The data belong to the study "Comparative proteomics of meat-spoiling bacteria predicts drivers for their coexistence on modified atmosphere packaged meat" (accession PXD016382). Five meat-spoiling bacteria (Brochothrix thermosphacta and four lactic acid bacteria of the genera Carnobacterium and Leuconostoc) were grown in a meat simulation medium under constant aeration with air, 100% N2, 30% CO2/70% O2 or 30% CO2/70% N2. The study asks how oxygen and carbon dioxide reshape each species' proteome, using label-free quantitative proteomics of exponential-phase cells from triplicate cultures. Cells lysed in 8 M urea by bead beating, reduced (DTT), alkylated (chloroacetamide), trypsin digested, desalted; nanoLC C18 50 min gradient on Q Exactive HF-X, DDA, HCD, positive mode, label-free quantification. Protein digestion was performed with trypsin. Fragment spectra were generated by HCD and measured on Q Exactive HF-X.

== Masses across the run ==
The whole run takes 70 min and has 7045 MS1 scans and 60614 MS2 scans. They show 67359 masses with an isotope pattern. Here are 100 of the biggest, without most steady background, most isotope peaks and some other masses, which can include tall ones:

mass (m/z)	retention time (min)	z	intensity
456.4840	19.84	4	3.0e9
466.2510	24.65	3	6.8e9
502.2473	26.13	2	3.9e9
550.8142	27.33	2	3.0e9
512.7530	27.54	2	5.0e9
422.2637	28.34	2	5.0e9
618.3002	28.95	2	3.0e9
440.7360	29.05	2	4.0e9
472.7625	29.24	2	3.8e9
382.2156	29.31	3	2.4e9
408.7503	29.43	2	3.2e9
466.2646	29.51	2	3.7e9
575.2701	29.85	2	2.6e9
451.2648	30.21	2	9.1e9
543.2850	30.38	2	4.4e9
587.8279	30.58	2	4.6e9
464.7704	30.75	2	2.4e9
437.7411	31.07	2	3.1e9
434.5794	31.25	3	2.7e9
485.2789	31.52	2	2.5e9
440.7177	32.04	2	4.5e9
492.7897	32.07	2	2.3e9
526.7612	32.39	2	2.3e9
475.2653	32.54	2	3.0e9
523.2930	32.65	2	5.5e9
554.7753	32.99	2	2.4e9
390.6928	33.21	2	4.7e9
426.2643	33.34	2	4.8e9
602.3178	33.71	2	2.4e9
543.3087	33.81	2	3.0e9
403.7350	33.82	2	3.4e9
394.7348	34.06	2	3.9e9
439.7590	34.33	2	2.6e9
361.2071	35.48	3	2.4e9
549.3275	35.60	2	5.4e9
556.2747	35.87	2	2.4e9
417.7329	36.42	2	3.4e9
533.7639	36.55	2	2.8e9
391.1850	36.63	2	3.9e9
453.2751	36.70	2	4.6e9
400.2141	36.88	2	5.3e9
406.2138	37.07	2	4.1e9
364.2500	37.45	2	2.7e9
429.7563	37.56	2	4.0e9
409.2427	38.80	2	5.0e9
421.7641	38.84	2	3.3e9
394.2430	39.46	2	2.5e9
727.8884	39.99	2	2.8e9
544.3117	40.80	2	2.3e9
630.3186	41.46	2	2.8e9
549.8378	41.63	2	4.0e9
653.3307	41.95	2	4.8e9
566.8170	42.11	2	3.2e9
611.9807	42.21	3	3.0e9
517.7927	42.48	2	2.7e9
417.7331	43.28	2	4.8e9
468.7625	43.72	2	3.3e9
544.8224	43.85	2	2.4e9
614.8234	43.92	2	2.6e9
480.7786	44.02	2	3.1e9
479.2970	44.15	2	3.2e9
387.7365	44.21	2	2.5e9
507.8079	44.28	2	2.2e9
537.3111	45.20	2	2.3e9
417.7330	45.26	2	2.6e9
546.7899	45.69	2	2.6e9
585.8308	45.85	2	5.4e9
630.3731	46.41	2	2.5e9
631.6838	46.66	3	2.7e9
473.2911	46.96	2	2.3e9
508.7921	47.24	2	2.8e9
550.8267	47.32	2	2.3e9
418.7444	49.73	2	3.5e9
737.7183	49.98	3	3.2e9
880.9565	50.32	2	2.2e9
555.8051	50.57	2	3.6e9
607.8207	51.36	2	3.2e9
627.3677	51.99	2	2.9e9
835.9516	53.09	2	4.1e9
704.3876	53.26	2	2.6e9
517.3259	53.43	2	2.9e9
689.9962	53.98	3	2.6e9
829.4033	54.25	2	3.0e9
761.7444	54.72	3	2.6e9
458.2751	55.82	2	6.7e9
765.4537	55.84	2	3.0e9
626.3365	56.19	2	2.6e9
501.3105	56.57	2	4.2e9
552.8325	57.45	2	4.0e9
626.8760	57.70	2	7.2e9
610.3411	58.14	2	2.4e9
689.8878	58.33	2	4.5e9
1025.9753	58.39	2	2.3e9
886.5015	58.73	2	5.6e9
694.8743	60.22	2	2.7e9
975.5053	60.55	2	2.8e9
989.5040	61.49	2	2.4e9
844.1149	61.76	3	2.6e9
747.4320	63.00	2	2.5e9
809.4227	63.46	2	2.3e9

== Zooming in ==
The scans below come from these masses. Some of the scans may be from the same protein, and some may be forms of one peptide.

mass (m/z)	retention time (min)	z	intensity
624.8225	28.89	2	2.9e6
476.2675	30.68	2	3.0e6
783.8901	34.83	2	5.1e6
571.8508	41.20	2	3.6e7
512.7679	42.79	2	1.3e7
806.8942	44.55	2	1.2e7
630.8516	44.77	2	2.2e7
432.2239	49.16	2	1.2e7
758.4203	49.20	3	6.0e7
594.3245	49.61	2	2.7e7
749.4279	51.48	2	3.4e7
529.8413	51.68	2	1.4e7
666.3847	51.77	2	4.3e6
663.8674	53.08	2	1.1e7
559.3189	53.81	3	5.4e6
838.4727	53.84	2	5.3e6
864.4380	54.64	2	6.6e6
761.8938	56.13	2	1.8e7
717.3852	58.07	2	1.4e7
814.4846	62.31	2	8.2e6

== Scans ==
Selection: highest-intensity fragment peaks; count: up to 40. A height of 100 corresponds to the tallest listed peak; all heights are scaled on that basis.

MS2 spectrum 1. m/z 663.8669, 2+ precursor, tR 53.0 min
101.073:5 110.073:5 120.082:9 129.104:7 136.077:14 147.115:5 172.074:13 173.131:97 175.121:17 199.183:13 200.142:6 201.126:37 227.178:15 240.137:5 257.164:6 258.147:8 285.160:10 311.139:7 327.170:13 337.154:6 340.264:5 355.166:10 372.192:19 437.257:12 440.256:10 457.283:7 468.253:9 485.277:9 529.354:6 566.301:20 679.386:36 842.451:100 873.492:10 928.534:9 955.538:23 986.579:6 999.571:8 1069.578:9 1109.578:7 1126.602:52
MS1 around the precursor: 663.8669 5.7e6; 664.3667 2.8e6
Proposed peptide: SLGNIYIEYVR
Confidence in the match: 0.99
Alternatives: none close
Source protein: ABC transporter substrate-binding protein/permease (C122C_1835, A0A9Q3SZY5)
Fragment annotation:
* 136.077 = Imm-Y
* 172.074 = int GN
* 173.131 = a2
* 175.121 = y1
* 201.126 = b2
* 240.137 = b3-H2O
* 257.164 = y2-NH3
* 258.147 = b3
* 285.160 = int LGN
* 355.166 = b4-NH3
* 372.192 = b4
* 437.257 = y3
* 457.283 = a5
* 468.253 = b5-NH3
* 485.277 = b5
* 566.301 = y4
* 679.386 = y5
* 842.451 = y6
* 955.538 = y7
* 1069.578 = y8
* 1109.578 = y9-NH3
* 1126.602 = y9

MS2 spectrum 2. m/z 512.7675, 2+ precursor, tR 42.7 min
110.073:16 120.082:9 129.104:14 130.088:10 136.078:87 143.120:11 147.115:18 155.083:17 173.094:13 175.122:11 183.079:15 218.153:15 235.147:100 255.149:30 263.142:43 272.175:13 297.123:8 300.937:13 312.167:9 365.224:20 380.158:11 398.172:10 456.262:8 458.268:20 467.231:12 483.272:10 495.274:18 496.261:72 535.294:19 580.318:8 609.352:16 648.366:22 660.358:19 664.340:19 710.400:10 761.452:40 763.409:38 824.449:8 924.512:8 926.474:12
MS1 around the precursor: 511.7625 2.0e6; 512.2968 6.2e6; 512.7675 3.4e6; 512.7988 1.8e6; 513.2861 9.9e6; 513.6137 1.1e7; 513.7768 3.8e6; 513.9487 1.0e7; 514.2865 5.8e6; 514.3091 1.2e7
Proposed peptide: EANTLMFAK
Confidence in the match: 0.99
Alternatives: none close
Source protein: ABC transporter substrate-binding protein/permease (C122C_1835, A0A9Q3SZY5)
Fragment annotation:
* 120.082 = Imm-F
* 129.104 = y1-H2O
* 130.088 = y1-NH3
* 147.115 = y1
* 173.094 = a2
* 183.079 = b2-H2O
* 218.153 = y2
* 297.123 = b3-H2O
* 365.224 = y3
* 398.172 = b4-H2O
* 496.261 = y4
* 609.352 = y5
* 710.400 = y6
* 824.449 = y7
Likely also present: VYVEGPFSK (2+, m/z 513.27): b2 263.142, y5 535.294, y6 664.340, y7 763.409, y8 926.474

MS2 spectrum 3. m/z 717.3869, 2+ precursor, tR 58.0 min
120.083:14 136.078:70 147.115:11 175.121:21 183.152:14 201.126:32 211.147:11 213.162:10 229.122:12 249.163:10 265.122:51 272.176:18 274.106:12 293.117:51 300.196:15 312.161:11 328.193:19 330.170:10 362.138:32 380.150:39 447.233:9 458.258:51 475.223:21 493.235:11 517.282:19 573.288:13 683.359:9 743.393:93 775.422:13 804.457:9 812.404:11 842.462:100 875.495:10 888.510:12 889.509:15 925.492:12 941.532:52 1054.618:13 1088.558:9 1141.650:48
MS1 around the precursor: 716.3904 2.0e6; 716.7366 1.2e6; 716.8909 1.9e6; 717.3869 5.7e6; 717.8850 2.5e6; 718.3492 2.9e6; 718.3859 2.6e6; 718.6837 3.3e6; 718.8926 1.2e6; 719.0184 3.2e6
Proposed peptide: YESLVVGIDWPR
Confidence in the match: 0.99
Alternatives: none close
Source protein: tRNA dimethylallyltransferase (miaA, A0A9Q3XTZ3)
Fragment annotation:
* 136.078 = Imm-Y
* 175.121 = y1
* 201.126 = int SL
* 213.162 = int LV
* 229.122 = int ID
* 265.122 = a2
* 272.176 = y2
* 293.117 = b2
* 300.196 = int SLV
* 312.161 = int ESL-H2O
* 330.170 = int ESL
* 362.138 = b3-H2O
* 380.150 = b3
* 458.258 = y3
* 475.223 = b4-H2O
* 493.235 = b4
* 573.288 = y4
* 743.393 = y6
* 842.462 = y7
* 941.532 = y8
* 1054.618 = y9
* 1141.650 = y10

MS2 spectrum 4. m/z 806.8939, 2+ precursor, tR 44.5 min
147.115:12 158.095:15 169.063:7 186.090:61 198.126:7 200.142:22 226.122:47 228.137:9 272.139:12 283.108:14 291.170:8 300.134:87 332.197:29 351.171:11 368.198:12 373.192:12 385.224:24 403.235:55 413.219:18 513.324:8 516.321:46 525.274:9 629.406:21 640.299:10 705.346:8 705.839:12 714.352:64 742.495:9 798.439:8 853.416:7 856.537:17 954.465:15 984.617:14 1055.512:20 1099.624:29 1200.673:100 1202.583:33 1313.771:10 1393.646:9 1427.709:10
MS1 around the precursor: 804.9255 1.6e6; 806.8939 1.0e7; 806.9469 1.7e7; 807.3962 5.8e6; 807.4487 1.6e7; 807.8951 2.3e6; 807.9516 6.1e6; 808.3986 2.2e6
Proposed peptide: NAPQFTTNVDSFSGK
Confidence in the match: 0.99
Alternatives: none close
Source protein: ABC transporter substrate-binding protein/permease (C122C_1835, A0A9Q3SZY5)
Fragment annotation:
* 147.115 = y1
* 158.095 = a2
* 169.063 = b2-NH3
* 186.090 = b2
* 291.170 = y3
* 373.192 = int PQF
* 525.274 = y5
* 640.299 = y6
* 705.346 = y13-H2O++
* 705.839 = y13-NH3++
* 714.352 = y13++
* 853.416 = y8
* 954.465 = y9
* 1055.512 = y10
* 1202.583 = y11
* 1427.709 = y13
Likely also present: ANNITDQNLIIAGQK (2+, m/z 806.95): b3 300.134, y3 332.197, y4 403.235, b4 413.219, y5 516.321, y6 629.406, y7 742.495, y8 856.537, y10 1099.624, y11 1200.673

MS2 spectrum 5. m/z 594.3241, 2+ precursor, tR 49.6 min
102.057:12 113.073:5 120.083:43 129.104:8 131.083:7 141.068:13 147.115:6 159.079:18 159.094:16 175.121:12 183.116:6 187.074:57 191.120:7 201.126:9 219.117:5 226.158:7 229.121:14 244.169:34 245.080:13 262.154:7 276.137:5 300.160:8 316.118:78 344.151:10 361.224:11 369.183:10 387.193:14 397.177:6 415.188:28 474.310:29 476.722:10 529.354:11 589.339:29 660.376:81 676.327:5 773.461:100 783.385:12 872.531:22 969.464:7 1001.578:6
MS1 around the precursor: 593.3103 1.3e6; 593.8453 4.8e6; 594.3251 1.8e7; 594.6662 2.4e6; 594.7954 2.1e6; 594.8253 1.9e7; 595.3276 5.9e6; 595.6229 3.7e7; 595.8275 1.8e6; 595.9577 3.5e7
Proposed peptide: ADEVIADIVSR
Confidence in the match: 0.99
Alternatives: none close
Source protein: tRNA dimethylallyltransferase (miaA, A0A9Q3XTZ3)
Fragment annotation:
* 102.057 = Imm-E
* 159.079 = a2
* 175.121 = y1
* 187.074 = b2
* 201.126 = int EV-CO
* 229.121 = int EV
* 245.080 = int DE
* 262.154 = y2
* 300.160 = int IAD
* 316.118 = b3
* 344.151 = int DEV
* 361.224 = y3
* 387.193 = a4
* 397.177 = b4-H2O
* 415.188 = b4
* 474.310 = y4
* 589.339 = y5
* 660.376 = y6
* 773.461 = y7
* 872.531 = y8
* 1001.578 = y9

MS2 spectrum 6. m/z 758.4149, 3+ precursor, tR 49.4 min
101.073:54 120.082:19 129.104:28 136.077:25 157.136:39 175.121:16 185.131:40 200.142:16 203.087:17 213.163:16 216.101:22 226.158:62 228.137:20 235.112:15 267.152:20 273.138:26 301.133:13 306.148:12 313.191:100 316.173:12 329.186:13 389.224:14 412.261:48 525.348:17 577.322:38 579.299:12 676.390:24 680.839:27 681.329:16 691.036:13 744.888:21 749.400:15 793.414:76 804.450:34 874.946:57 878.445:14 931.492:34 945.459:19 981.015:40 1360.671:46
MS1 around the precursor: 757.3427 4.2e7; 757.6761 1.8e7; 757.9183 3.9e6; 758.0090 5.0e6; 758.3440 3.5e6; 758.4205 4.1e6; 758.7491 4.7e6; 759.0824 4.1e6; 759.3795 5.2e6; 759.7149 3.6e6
Proposed peptide: ALQVIYPKPNESEGAVSIAMR
Confidence in the match: 0.99
Alternatives: none close
Source protein: ABC transporter substrate-binding protein/permease (C122C_1835, A0A9Q3SZY5)
Fragment annotation:
* 101.073 = Imm-Q
* 136.077 = Imm-Y
* 157.136 = a2
* 175.121 = y1
* 185.131 = b2
* 200.142 = int QV-CO
* 203.087 = int AM
* 213.163 = int VI
* 226.158 = int PK
* 228.137 = int QV
* 313.191 = b3
* 316.173 = int IAM
* 389.224 = int YPK
* 412.261 = b4
* 525.348 = b5
* 577.322 = y5
* 676.390 = y6
* 680.839 = y13++
* 744.888 = y14++
* 793.414 = y15++
* 804.450 = y8
* 874.946 = y16++
* 931.492 = y17++
* 1360.671 = y13

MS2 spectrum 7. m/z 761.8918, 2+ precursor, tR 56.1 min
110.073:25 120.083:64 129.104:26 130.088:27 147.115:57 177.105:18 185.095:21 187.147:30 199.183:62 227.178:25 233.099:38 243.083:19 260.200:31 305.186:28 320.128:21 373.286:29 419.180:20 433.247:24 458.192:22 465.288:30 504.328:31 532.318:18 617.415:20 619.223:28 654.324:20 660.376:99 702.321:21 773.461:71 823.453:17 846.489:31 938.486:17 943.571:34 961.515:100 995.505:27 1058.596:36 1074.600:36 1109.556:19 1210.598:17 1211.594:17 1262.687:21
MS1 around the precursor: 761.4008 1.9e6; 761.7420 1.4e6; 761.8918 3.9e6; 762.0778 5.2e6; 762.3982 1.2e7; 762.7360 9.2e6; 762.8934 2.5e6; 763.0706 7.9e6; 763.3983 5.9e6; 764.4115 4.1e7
Proposed peptide: EMGFDGLIGAVQTGK
Confidence in the match: 0.99
Alternatives: none close
Source protein: ABC transporter substrate-binding protein/permease (C122C_1835, A0A9Q3SZY5)
Fragment annotation:
* 120.083 = Imm-F
* 129.104 = y1-H2O
* 130.088 = y1-NH3
* 147.115 = y1
* 199.183 = int LI-CO
* 227.178 = int LI
* 233.099 = a2
* 243.083 = b2-H2O
* 305.186 = y3
* 320.128 = int GFD
* 433.247 = y4
* 532.318 = y5
* 619.223 = b6-H2O
* 660.376 = y7
* 773.461 = y8
* 943.571 = y10
* 1058.596 = y11
* 1262.687 = y13

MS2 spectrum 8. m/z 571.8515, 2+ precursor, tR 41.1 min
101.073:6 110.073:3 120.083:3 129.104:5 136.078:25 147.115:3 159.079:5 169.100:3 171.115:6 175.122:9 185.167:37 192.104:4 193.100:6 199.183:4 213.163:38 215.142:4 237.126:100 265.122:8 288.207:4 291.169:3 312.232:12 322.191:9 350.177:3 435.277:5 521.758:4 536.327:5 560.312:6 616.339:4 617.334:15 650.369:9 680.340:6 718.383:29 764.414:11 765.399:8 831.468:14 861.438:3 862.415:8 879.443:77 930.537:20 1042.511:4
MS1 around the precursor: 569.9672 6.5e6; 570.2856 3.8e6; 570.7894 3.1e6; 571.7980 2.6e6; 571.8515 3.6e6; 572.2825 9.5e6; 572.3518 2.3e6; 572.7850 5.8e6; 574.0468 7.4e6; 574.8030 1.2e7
Proposed peptide: LVVITGPTASGK
Confidence in the match: 0.99
Alternatives: none close
Source protein: tRNA dimethylallyltransferase (miaA, A0A9Q3XTZ3)
Fragment annotation:
* 129.104 = y1-H2O
* 147.115 = y1
* 185.167 = a2
* 213.163 = b2
* 291.169 = y3
* 312.232 = b3
* 560.312 = y6
* 617.334 = y7
* 718.383 = y8
* 831.468 = y9
* 930.537 = y10

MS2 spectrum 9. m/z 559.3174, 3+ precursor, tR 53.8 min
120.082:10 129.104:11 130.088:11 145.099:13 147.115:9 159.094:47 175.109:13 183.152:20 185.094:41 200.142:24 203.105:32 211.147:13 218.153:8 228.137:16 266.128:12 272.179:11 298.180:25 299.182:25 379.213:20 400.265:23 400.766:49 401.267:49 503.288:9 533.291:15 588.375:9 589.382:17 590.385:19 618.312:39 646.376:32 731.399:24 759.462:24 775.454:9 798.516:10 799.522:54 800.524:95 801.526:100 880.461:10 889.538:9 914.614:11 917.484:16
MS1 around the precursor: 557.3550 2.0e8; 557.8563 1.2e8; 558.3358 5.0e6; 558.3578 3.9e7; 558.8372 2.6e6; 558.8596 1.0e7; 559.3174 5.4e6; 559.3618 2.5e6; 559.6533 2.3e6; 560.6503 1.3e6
Proposed peptide: HQIPGLIWIN[+0.9840]GEVAK
Confidence in the match: 0.99
Alternatives: none close
Source protein: tRNA dimethylallyltransferase (miaA, A0A9Q3XTZ3)
Fragment annotation:
* 129.104 = y1-H2O
* 130.088 = y1-NH3
* 147.115 = y1
* 159.094 = Imm-W
* 200.142 = y2-H2O
* 218.153 = y2
* 266.128 = b2
* 379.213 = b3
* 503.288 = y5
* 533.291 = b5
* 618.312 = y6
* 646.376 = b6
* 731.399 = y7
* 759.462 = b7
* 917.484 = y8

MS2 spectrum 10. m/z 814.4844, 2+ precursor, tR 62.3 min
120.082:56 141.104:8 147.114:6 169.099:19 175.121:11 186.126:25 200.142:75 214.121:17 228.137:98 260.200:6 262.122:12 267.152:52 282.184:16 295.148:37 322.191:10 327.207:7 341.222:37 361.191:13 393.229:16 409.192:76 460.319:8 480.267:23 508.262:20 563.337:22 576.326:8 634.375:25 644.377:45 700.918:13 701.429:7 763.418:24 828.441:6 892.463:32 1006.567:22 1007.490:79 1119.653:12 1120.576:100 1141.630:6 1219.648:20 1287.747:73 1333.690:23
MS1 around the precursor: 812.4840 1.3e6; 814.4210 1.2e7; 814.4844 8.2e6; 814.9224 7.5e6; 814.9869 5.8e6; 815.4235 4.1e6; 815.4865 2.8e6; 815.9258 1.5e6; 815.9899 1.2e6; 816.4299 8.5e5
Proposed peptide: NILPALGNEFVTVIK
Confidence in the match: 0.99
Alternatives: none close
Source protein: ABC transporter substrate-binding protein/permease (C122C_1835, A0A9Q3SZY5)
Fragment annotation:
* 120.082 = Imm-F
* 147.114 = y1
* 200.142 = a2
* 228.137 = b2
* 260.200 = y2
* 282.184 = int LPA
* 341.222 = b3
* 460.319 = y4
* 644.377 = y12++
* 700.918 = y13++
* 1006.567 = y9
* 1119.653 = y10
* 1287.747 = y12
Likely also present: FFNVLDEEAGLAFR (2+, m/z 814.42): y1 175.121, b2 295.148, y2 322.191, y3 393.229, b3 409.192, b4 508.262, y5 563.337, y6 634.375, y7 763.418, y8 892.463, y9 1007.490, y10 1120.576, y11 1219.648, y12 1333.690

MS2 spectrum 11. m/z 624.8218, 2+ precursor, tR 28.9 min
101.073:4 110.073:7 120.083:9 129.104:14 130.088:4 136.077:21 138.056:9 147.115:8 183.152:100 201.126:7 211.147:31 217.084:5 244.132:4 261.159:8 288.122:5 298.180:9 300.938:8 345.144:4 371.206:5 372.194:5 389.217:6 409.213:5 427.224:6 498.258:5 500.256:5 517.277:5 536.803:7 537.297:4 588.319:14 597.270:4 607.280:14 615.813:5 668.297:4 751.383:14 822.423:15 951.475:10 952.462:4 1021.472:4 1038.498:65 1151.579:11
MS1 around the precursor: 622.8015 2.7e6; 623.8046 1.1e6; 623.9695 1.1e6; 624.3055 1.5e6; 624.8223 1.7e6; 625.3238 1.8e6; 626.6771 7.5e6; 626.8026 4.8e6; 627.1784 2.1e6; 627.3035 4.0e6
Proposed peptide: PISEAYAQQNK
Confidence in the match: 0.99
Alternatives: none close
Source protein: ABC transporter substrate-binding protein/permease (C122C_1835, A0A9Q3SZY5)
Fragment annotation:
* 101.073 = Imm-Q
* 129.104 = y1-H2O
* 130.088 = y1-NH3
* 136.077 = Imm-Y
* 147.115 = y1
* 183.152 = a2
* 201.126 = int IS
* 211.147 = b2
* 217.084 = int SE
* 244.132 = y2-NH3
* 261.159 = y2
* 288.122 = int SEA
* 298.180 = b3
* 371.206 = y3-H2O
* 372.194 = y3-NH3
* 389.217 = y3
* 409.213 = b4-H2O
* 427.224 = b4
* 498.258 = b5
* 500.256 = y4-NH3
* 517.277 = y4
* 588.319 = y5
* 615.813 = precursor-H2O++
* 751.383 = y6
* 822.423 = y7
* 951.475 = y8
* 1021.472 = y9-NH3
* 1038.498 = y9
* 1151.579 = y10

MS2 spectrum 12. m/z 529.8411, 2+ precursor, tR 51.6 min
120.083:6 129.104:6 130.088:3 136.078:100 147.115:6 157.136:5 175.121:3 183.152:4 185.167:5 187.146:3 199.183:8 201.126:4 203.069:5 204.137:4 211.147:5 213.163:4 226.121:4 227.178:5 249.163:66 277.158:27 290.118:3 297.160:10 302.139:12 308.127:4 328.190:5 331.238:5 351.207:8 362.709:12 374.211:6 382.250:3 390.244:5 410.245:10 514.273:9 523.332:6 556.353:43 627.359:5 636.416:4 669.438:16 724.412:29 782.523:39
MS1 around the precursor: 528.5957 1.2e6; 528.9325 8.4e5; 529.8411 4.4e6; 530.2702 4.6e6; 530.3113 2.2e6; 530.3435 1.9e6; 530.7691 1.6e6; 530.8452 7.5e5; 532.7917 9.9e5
Proposed peptide: YIILPQAIK
Confidence in the match: 0.99
Alternatives: none close
Source protein: ABC transporter substrate-binding protein/permease (C122C_1835, A0A9Q3SZY5)
Fragment annotation:
* 129.104 = y1-H2O
* 130.088 = y1-NH3
* 136.078 = Imm-Y
* 147.115 = y1
* 183.152 = int LP-CO
* 199.183 = int II-CO
* 211.147 = int LP
* 226.121 = int PQ
* 227.178 = int II
* 249.163 = a2
* 277.158 = b2
* 297.160 = int PQA
* 331.238 = y3
* 390.244 = b3
* 410.245 = int LPQA
* 556.353 = y5
* 669.438 = y6
* 782.523 = y7

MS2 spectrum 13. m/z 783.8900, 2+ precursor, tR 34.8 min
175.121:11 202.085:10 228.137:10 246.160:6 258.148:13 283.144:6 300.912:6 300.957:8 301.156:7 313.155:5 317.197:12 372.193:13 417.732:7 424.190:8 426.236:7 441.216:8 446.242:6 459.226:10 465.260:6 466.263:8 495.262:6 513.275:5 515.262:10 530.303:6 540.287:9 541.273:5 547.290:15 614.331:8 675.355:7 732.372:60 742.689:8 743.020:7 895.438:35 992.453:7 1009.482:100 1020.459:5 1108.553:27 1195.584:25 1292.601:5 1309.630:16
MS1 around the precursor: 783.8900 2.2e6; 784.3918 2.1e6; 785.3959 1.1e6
Proposed peptide: SGINSVNYGQTEAAR
Confidence in the match: 0.99
Alternatives: none close
Source protein: ABC transporter substrate-binding protein/permease (C122C_1835, A0A9Q3SZY5)
Fragment annotation:
* 175.121 = y1
* 202.085 = int NS
* 228.137 = int IN
* 246.160 = y2
* 258.148 = b3
* 283.144 = int NSV-H2O
* 301.156 = int NSV
* 317.197 = y3
* 372.193 = b4
* 441.216 = b5-H2O
* 446.242 = y4
* 459.226 = b5
* 540.287 = b6-H2O
* 541.273 = b6-NH3
* 547.290 = y5
* 675.355 = y6
* 732.372 = y7
* 895.438 = y8
* 992.453 = y9-NH3
* 1009.482 = y9
* 1108.553 = y10
* 1195.584 = y11
* 1292.601 = y12-NH3
* 1309.630 = y12

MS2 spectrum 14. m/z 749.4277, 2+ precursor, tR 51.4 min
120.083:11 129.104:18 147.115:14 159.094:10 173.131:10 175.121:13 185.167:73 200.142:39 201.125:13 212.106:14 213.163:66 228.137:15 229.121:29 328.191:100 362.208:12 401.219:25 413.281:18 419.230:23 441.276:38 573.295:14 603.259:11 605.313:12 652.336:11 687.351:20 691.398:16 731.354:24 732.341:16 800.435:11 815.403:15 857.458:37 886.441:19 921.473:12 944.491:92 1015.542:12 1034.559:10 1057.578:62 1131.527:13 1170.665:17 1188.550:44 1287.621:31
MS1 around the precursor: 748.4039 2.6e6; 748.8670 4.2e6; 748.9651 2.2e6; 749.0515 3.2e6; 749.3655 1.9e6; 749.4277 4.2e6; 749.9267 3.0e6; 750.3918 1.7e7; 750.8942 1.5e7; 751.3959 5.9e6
Proposed peptide: IDVIISGINATPER
Confidence in the match: 0.99
Alternatives: none close
Source protein: ABC transporter substrate-binding protein/permease (C122C_1835, A0A9Q3SZY5)
Fragment annotation:
* 175.121 = y1
* 200.142 = int IN-CO
* 201.125 = a2
* 228.137 = int IN
* 229.121 = b2
* 328.191 = b3
* 401.219 = y3
* 413.281 = a4
* 441.276 = b4
* 687.351 = y6
* 800.435 = y7
* 857.458 = y8
* 944.491 = y9
* 1057.578 = y10
* 1170.665 = y11
Likely also present: VIVGGGMAYTFDAAK (2+, m/z 750.39): y1 147.115, b2 213.163, y6 652.336, y7 815.403, y8 886.441, y11 1131.527, y12 1188.550, y13 1287.621

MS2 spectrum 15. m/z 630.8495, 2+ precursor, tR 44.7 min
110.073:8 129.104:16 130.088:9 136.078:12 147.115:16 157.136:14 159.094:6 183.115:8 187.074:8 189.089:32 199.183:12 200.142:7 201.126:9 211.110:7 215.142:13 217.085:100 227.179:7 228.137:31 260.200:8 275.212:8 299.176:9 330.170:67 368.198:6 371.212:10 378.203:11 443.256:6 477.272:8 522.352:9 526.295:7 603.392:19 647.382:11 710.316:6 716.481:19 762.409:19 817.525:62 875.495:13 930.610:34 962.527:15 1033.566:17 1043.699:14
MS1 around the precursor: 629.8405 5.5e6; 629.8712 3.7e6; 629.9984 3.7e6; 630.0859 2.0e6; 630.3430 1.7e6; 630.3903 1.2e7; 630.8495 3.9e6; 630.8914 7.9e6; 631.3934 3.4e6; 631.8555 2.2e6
Proposed peptide: INASIDGIVSSGK
Confidence in the match: 0.99
Alternatives: none close
Source protein: ABC transporter substrate-binding protein/permease (C122C_1835, A0A9Q3SZY5)
Fragment annotation:
* 129.104 = y1-H2O
* 130.088 = y1-NH3
* 147.115 = y1
* 200.142 = a2
* 211.110 = b2-NH3
* 228.137 = b2
* 299.176 = b3
* 368.198 = b4-H2O
* 378.203 = y4
* 477.272 = y5
* 647.382 = y7
* 762.409 = y8
* 875.495 = y9
* 962.527 = y10
* 1033.566 = y11
Likely also present: SELLTITNLKK (2+, m/z 630.39): b2 217.085, y2 275.212, b3 330.170, b4 443.256, y5 603.392, y6 716.481, y7 817.525, y8 930.610, y9 1043.699

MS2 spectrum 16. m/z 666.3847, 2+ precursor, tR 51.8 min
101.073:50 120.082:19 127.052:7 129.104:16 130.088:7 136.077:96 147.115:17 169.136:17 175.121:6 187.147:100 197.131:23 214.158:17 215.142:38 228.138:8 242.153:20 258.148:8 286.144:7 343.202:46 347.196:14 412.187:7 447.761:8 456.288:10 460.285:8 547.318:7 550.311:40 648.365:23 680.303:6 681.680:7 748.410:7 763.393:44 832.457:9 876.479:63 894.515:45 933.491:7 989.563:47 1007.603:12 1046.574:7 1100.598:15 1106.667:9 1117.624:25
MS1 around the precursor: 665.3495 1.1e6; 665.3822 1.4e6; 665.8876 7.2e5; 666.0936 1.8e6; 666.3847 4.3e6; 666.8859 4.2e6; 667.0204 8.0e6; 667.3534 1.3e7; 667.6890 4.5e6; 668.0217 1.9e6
Proposed peptide: TLQILDSTLAEK
Confidence in the match: 0.99
Alternatives: none close
Source protein: tRNA dimethylallyltransferase (miaA, A0A9Q3XTZ3)
Fragment annotation:
* 101.073 = Imm-Q
* 129.104 = y1-H2O
* 130.088 = y1-NH3
* 147.115 = y1
* 187.147 = a2
* 197.131 = b2-H2O
* 214.158 = int LQ-CO
* 215.142 = b2
* 242.153 = int LQ
* 258.148 = y2-H2O
* 343.202 = b3
* 347.196 = y3
* 456.288 = b4
* 460.285 = y4
* 550.311 = y10-H2O++
* 648.365 = y6
* 763.393 = y7
* 876.479 = y8
* 989.563 = y9
* 1100.598 = y10-NH3
* 1117.624 = y10

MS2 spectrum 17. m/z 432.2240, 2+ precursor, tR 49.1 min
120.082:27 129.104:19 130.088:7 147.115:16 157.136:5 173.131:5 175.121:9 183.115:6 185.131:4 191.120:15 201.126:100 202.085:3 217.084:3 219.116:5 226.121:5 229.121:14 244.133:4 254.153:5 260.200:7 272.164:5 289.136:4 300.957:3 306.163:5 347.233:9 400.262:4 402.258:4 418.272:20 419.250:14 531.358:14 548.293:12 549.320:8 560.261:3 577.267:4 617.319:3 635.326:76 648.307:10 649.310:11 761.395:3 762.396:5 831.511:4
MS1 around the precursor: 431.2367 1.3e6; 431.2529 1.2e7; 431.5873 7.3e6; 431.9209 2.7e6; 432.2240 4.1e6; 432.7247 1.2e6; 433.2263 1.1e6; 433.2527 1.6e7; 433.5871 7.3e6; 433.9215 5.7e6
Proposed peptide: DLSELMR
Confidence in the match: 0.90
Alternatives: none close
Source protein: tRNA dimethylallyltransferase (miaA, A0A9Q3XTZ3)
Fragment annotation:
* 175.121 = y1
* 201.126 = a2
* 217.084 = int SE
* 229.121 = b2
* 289.136 = y2-NH3
* 306.163 = y2
* 419.250 = y3
* 548.293 = y4
* 617.319 = y5-H2O
* 635.326 = y5
Likely also present: AFDKDAIIASLK (3+, m/z 431.25): y1 147.115, b2 219.116, y2 260.200, y3 347.233, y4 418.272, y5 531.358, b5 577.267, b6 648.307, b7 761.395

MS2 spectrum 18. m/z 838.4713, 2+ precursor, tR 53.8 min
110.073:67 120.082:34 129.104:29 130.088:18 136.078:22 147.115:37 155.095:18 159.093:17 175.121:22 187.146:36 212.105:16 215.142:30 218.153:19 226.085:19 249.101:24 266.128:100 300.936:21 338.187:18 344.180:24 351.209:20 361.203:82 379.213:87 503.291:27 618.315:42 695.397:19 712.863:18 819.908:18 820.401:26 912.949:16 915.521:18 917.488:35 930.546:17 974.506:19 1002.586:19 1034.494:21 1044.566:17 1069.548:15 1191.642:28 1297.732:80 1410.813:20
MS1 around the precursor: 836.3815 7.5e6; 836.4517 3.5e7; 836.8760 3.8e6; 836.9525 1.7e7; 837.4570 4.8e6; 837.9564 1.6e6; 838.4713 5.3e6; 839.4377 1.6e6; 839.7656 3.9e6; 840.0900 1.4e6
Same neutral mass as scan 9, at another charge and at about the same time. Shared peaks include that scan's b2, b3, y1, y2, y5, y6 and y8.
Proposed peptide: HQIPGLIWIN[+0.9840]GEVAK
Confidence in the match: 0.98
Alternatives: none close
Source protein: tRNA dimethylallyltransferase (miaA, A0A9Q3XTZ3)
Fragment annotation:
* 110.073 = Imm-H
* 129.104 = y1-H2O
* 130.088 = y1-NH3
* 147.115 = y1
* 159.093 = Imm-W
* 218.153 = y2
* 249.101 = b2-NH3
* 266.128 = b2
* 361.203 = b3-H2O
* 379.213 = b3
* 503.291 = y5
* 618.315 = y6
* 917.488 = y8
* 1297.732 = y12
* 1410.813 = y13

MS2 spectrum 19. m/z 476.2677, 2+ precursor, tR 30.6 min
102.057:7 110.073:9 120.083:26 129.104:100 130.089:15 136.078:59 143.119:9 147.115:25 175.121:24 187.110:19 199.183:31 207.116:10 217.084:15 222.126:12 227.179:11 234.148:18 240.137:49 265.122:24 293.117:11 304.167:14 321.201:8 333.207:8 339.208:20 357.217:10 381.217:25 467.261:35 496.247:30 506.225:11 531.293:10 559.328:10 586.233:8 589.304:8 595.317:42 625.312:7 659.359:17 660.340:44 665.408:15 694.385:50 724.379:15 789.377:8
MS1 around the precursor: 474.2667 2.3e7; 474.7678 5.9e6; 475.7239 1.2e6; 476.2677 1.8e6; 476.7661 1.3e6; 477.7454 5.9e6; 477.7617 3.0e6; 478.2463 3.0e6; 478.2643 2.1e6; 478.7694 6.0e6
Proposed peptide: EKVVDFSK
Confidence in the match: 0.99
Alternatives: none close
Source protein: ABC transporter substrate-binding protein/permease (C122C_1835, A0A9Q3SZY5)
Fragment annotation:
* 102.057 = a1
* 120.083 = Imm-F
* 129.104 = y1-H2O
* 130.089 = y1-NH3
* 147.115 = y1
* 234.148 = y2
* 240.137 = b2-H2O
* 339.208 = b3-H2O
* 357.217 = b3
* 381.217 = y3
* 467.261 = precursor-H2O++
* 496.247 = y4
* 595.317 = y5
* 694.385 = y6

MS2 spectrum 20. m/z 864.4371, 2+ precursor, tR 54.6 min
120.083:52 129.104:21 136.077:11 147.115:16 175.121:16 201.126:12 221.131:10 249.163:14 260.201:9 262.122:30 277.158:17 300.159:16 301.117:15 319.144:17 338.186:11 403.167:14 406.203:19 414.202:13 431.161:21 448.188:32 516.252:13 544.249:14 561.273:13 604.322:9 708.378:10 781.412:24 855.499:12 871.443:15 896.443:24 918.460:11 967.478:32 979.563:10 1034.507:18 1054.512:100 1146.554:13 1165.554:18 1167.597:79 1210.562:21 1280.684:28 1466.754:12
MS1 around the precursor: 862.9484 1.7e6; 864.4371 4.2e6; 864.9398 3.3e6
Proposed peptide: FNGEIISADAMQIYR
Confidence in the match: 0.99
Alternatives: none close
Source protein: tRNA dimethylallyltransferase (miaA, A0A9Q3XTZ3)
Fragment annotation:
* 120.083 = Imm-F
* 136.077 = Imm-Y
* 175.121 = y1
* 201.126 = int IS
* 249.163 = int IY-CO
* 262.122 = b2
* 277.158 = int IY
* 300.159 = int GEI
* 301.117 = int NGE
* 319.144 = b3
* 338.186 = y2
* 414.202 = int NGEI
* 431.161 = b4-NH3
* 448.188 = b4
* 544.249 = b5-NH3
* 561.273 = b5
* 781.412 = y6
* 896.443 = y7
* 967.478 = y8
* 1054.512 = y9
* 1167.597 = y10
* 1280.684 = y11
* 1466.754 = y13

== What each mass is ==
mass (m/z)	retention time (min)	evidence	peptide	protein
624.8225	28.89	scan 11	PISEAYAQQNK	ABC transporter substrate-binding protein/permease (A0A9Q3SZY5)
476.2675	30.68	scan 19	EKVVDFSK	ABC transporter substrate-binding protein/permease (A0A9Q3SZY5)
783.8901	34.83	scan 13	SGINSVNYGQTEAAR	ABC transporter substrate-binding protein/permease (A0A9Q3SZY5)
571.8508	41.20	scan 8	LVVITGPTASGK	miaA
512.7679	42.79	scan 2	EANTLMFAK	ABC transporter substrate-binding protein/permease (A0A9Q3SZY5)
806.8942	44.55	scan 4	NAPQFTTNVDSFSGK	ABC transporter substrate-binding protein/permease (A0A9Q3SZY5)
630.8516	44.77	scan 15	INASIDGIVSSGK	ABC transporter substrate-binding protein/permease (A0A9Q3SZY5)
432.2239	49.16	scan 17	DLSELMR	miaA
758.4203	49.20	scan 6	ALQVIYPKPNESEGAVSIAMR	ABC transporter substrate-binding protein/permease (A0A9Q3SZY5)
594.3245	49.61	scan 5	ADEVIADIVSR	miaA
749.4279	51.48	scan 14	IDVIISGINATPER	ABC transporter substrate-binding protein/permease (A0A9Q3SZY5)
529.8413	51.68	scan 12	YIILPQAIK	ABC transporter substrate-binding protein/permease (A0A9Q3SZY5)
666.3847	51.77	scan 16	TLQILDSTLAEK	miaA
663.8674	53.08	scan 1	SLGNIYIEYVR	ABC transporter substrate-binding protein/permease (A0A9Q3SZY5)
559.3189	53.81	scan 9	HQIPGLIWIN[+0.9840]GEVAK	miaA
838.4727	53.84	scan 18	HQIPGLIWIN[+0.9840]GEVAK	miaA
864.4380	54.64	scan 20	FNGEIISADAMQIYR	miaA
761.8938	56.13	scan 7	EMGFDGLIGAVQTGK	ABC transporter substrate-binding protein/permease (A0A9Q3SZY5)
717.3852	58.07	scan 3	YESLVVGIDWPR	miaA
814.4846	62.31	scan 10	NILPALGNEFVTVIK	ABC transporter substrate-binding protein/permease (A0A9Q3SZY5)

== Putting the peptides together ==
- Scans 1, 2, 4, 6, 7, 10, 11, 12, 13, 14, 15 and 19: 12 peptides of ABC transporter substrate-binding protein/permease (C122C_1835, A0A9Q3SZY5). These scans cover residues 94-130, 145-159, 208-239, 249-261, 268-276, 325-335, 381-395 and 407-430 of its 491 residues.
- Scans 3, 5, 8, 9, 16, 17, 18 and 20: 7 peptides of tRNA dimethylallyltransferase (miaA, A0A9Q3XTZ3). These scans cover residues 4-15, 26-40, 80-90, 130-148, 178-189 and 268-282 of its 293 residues.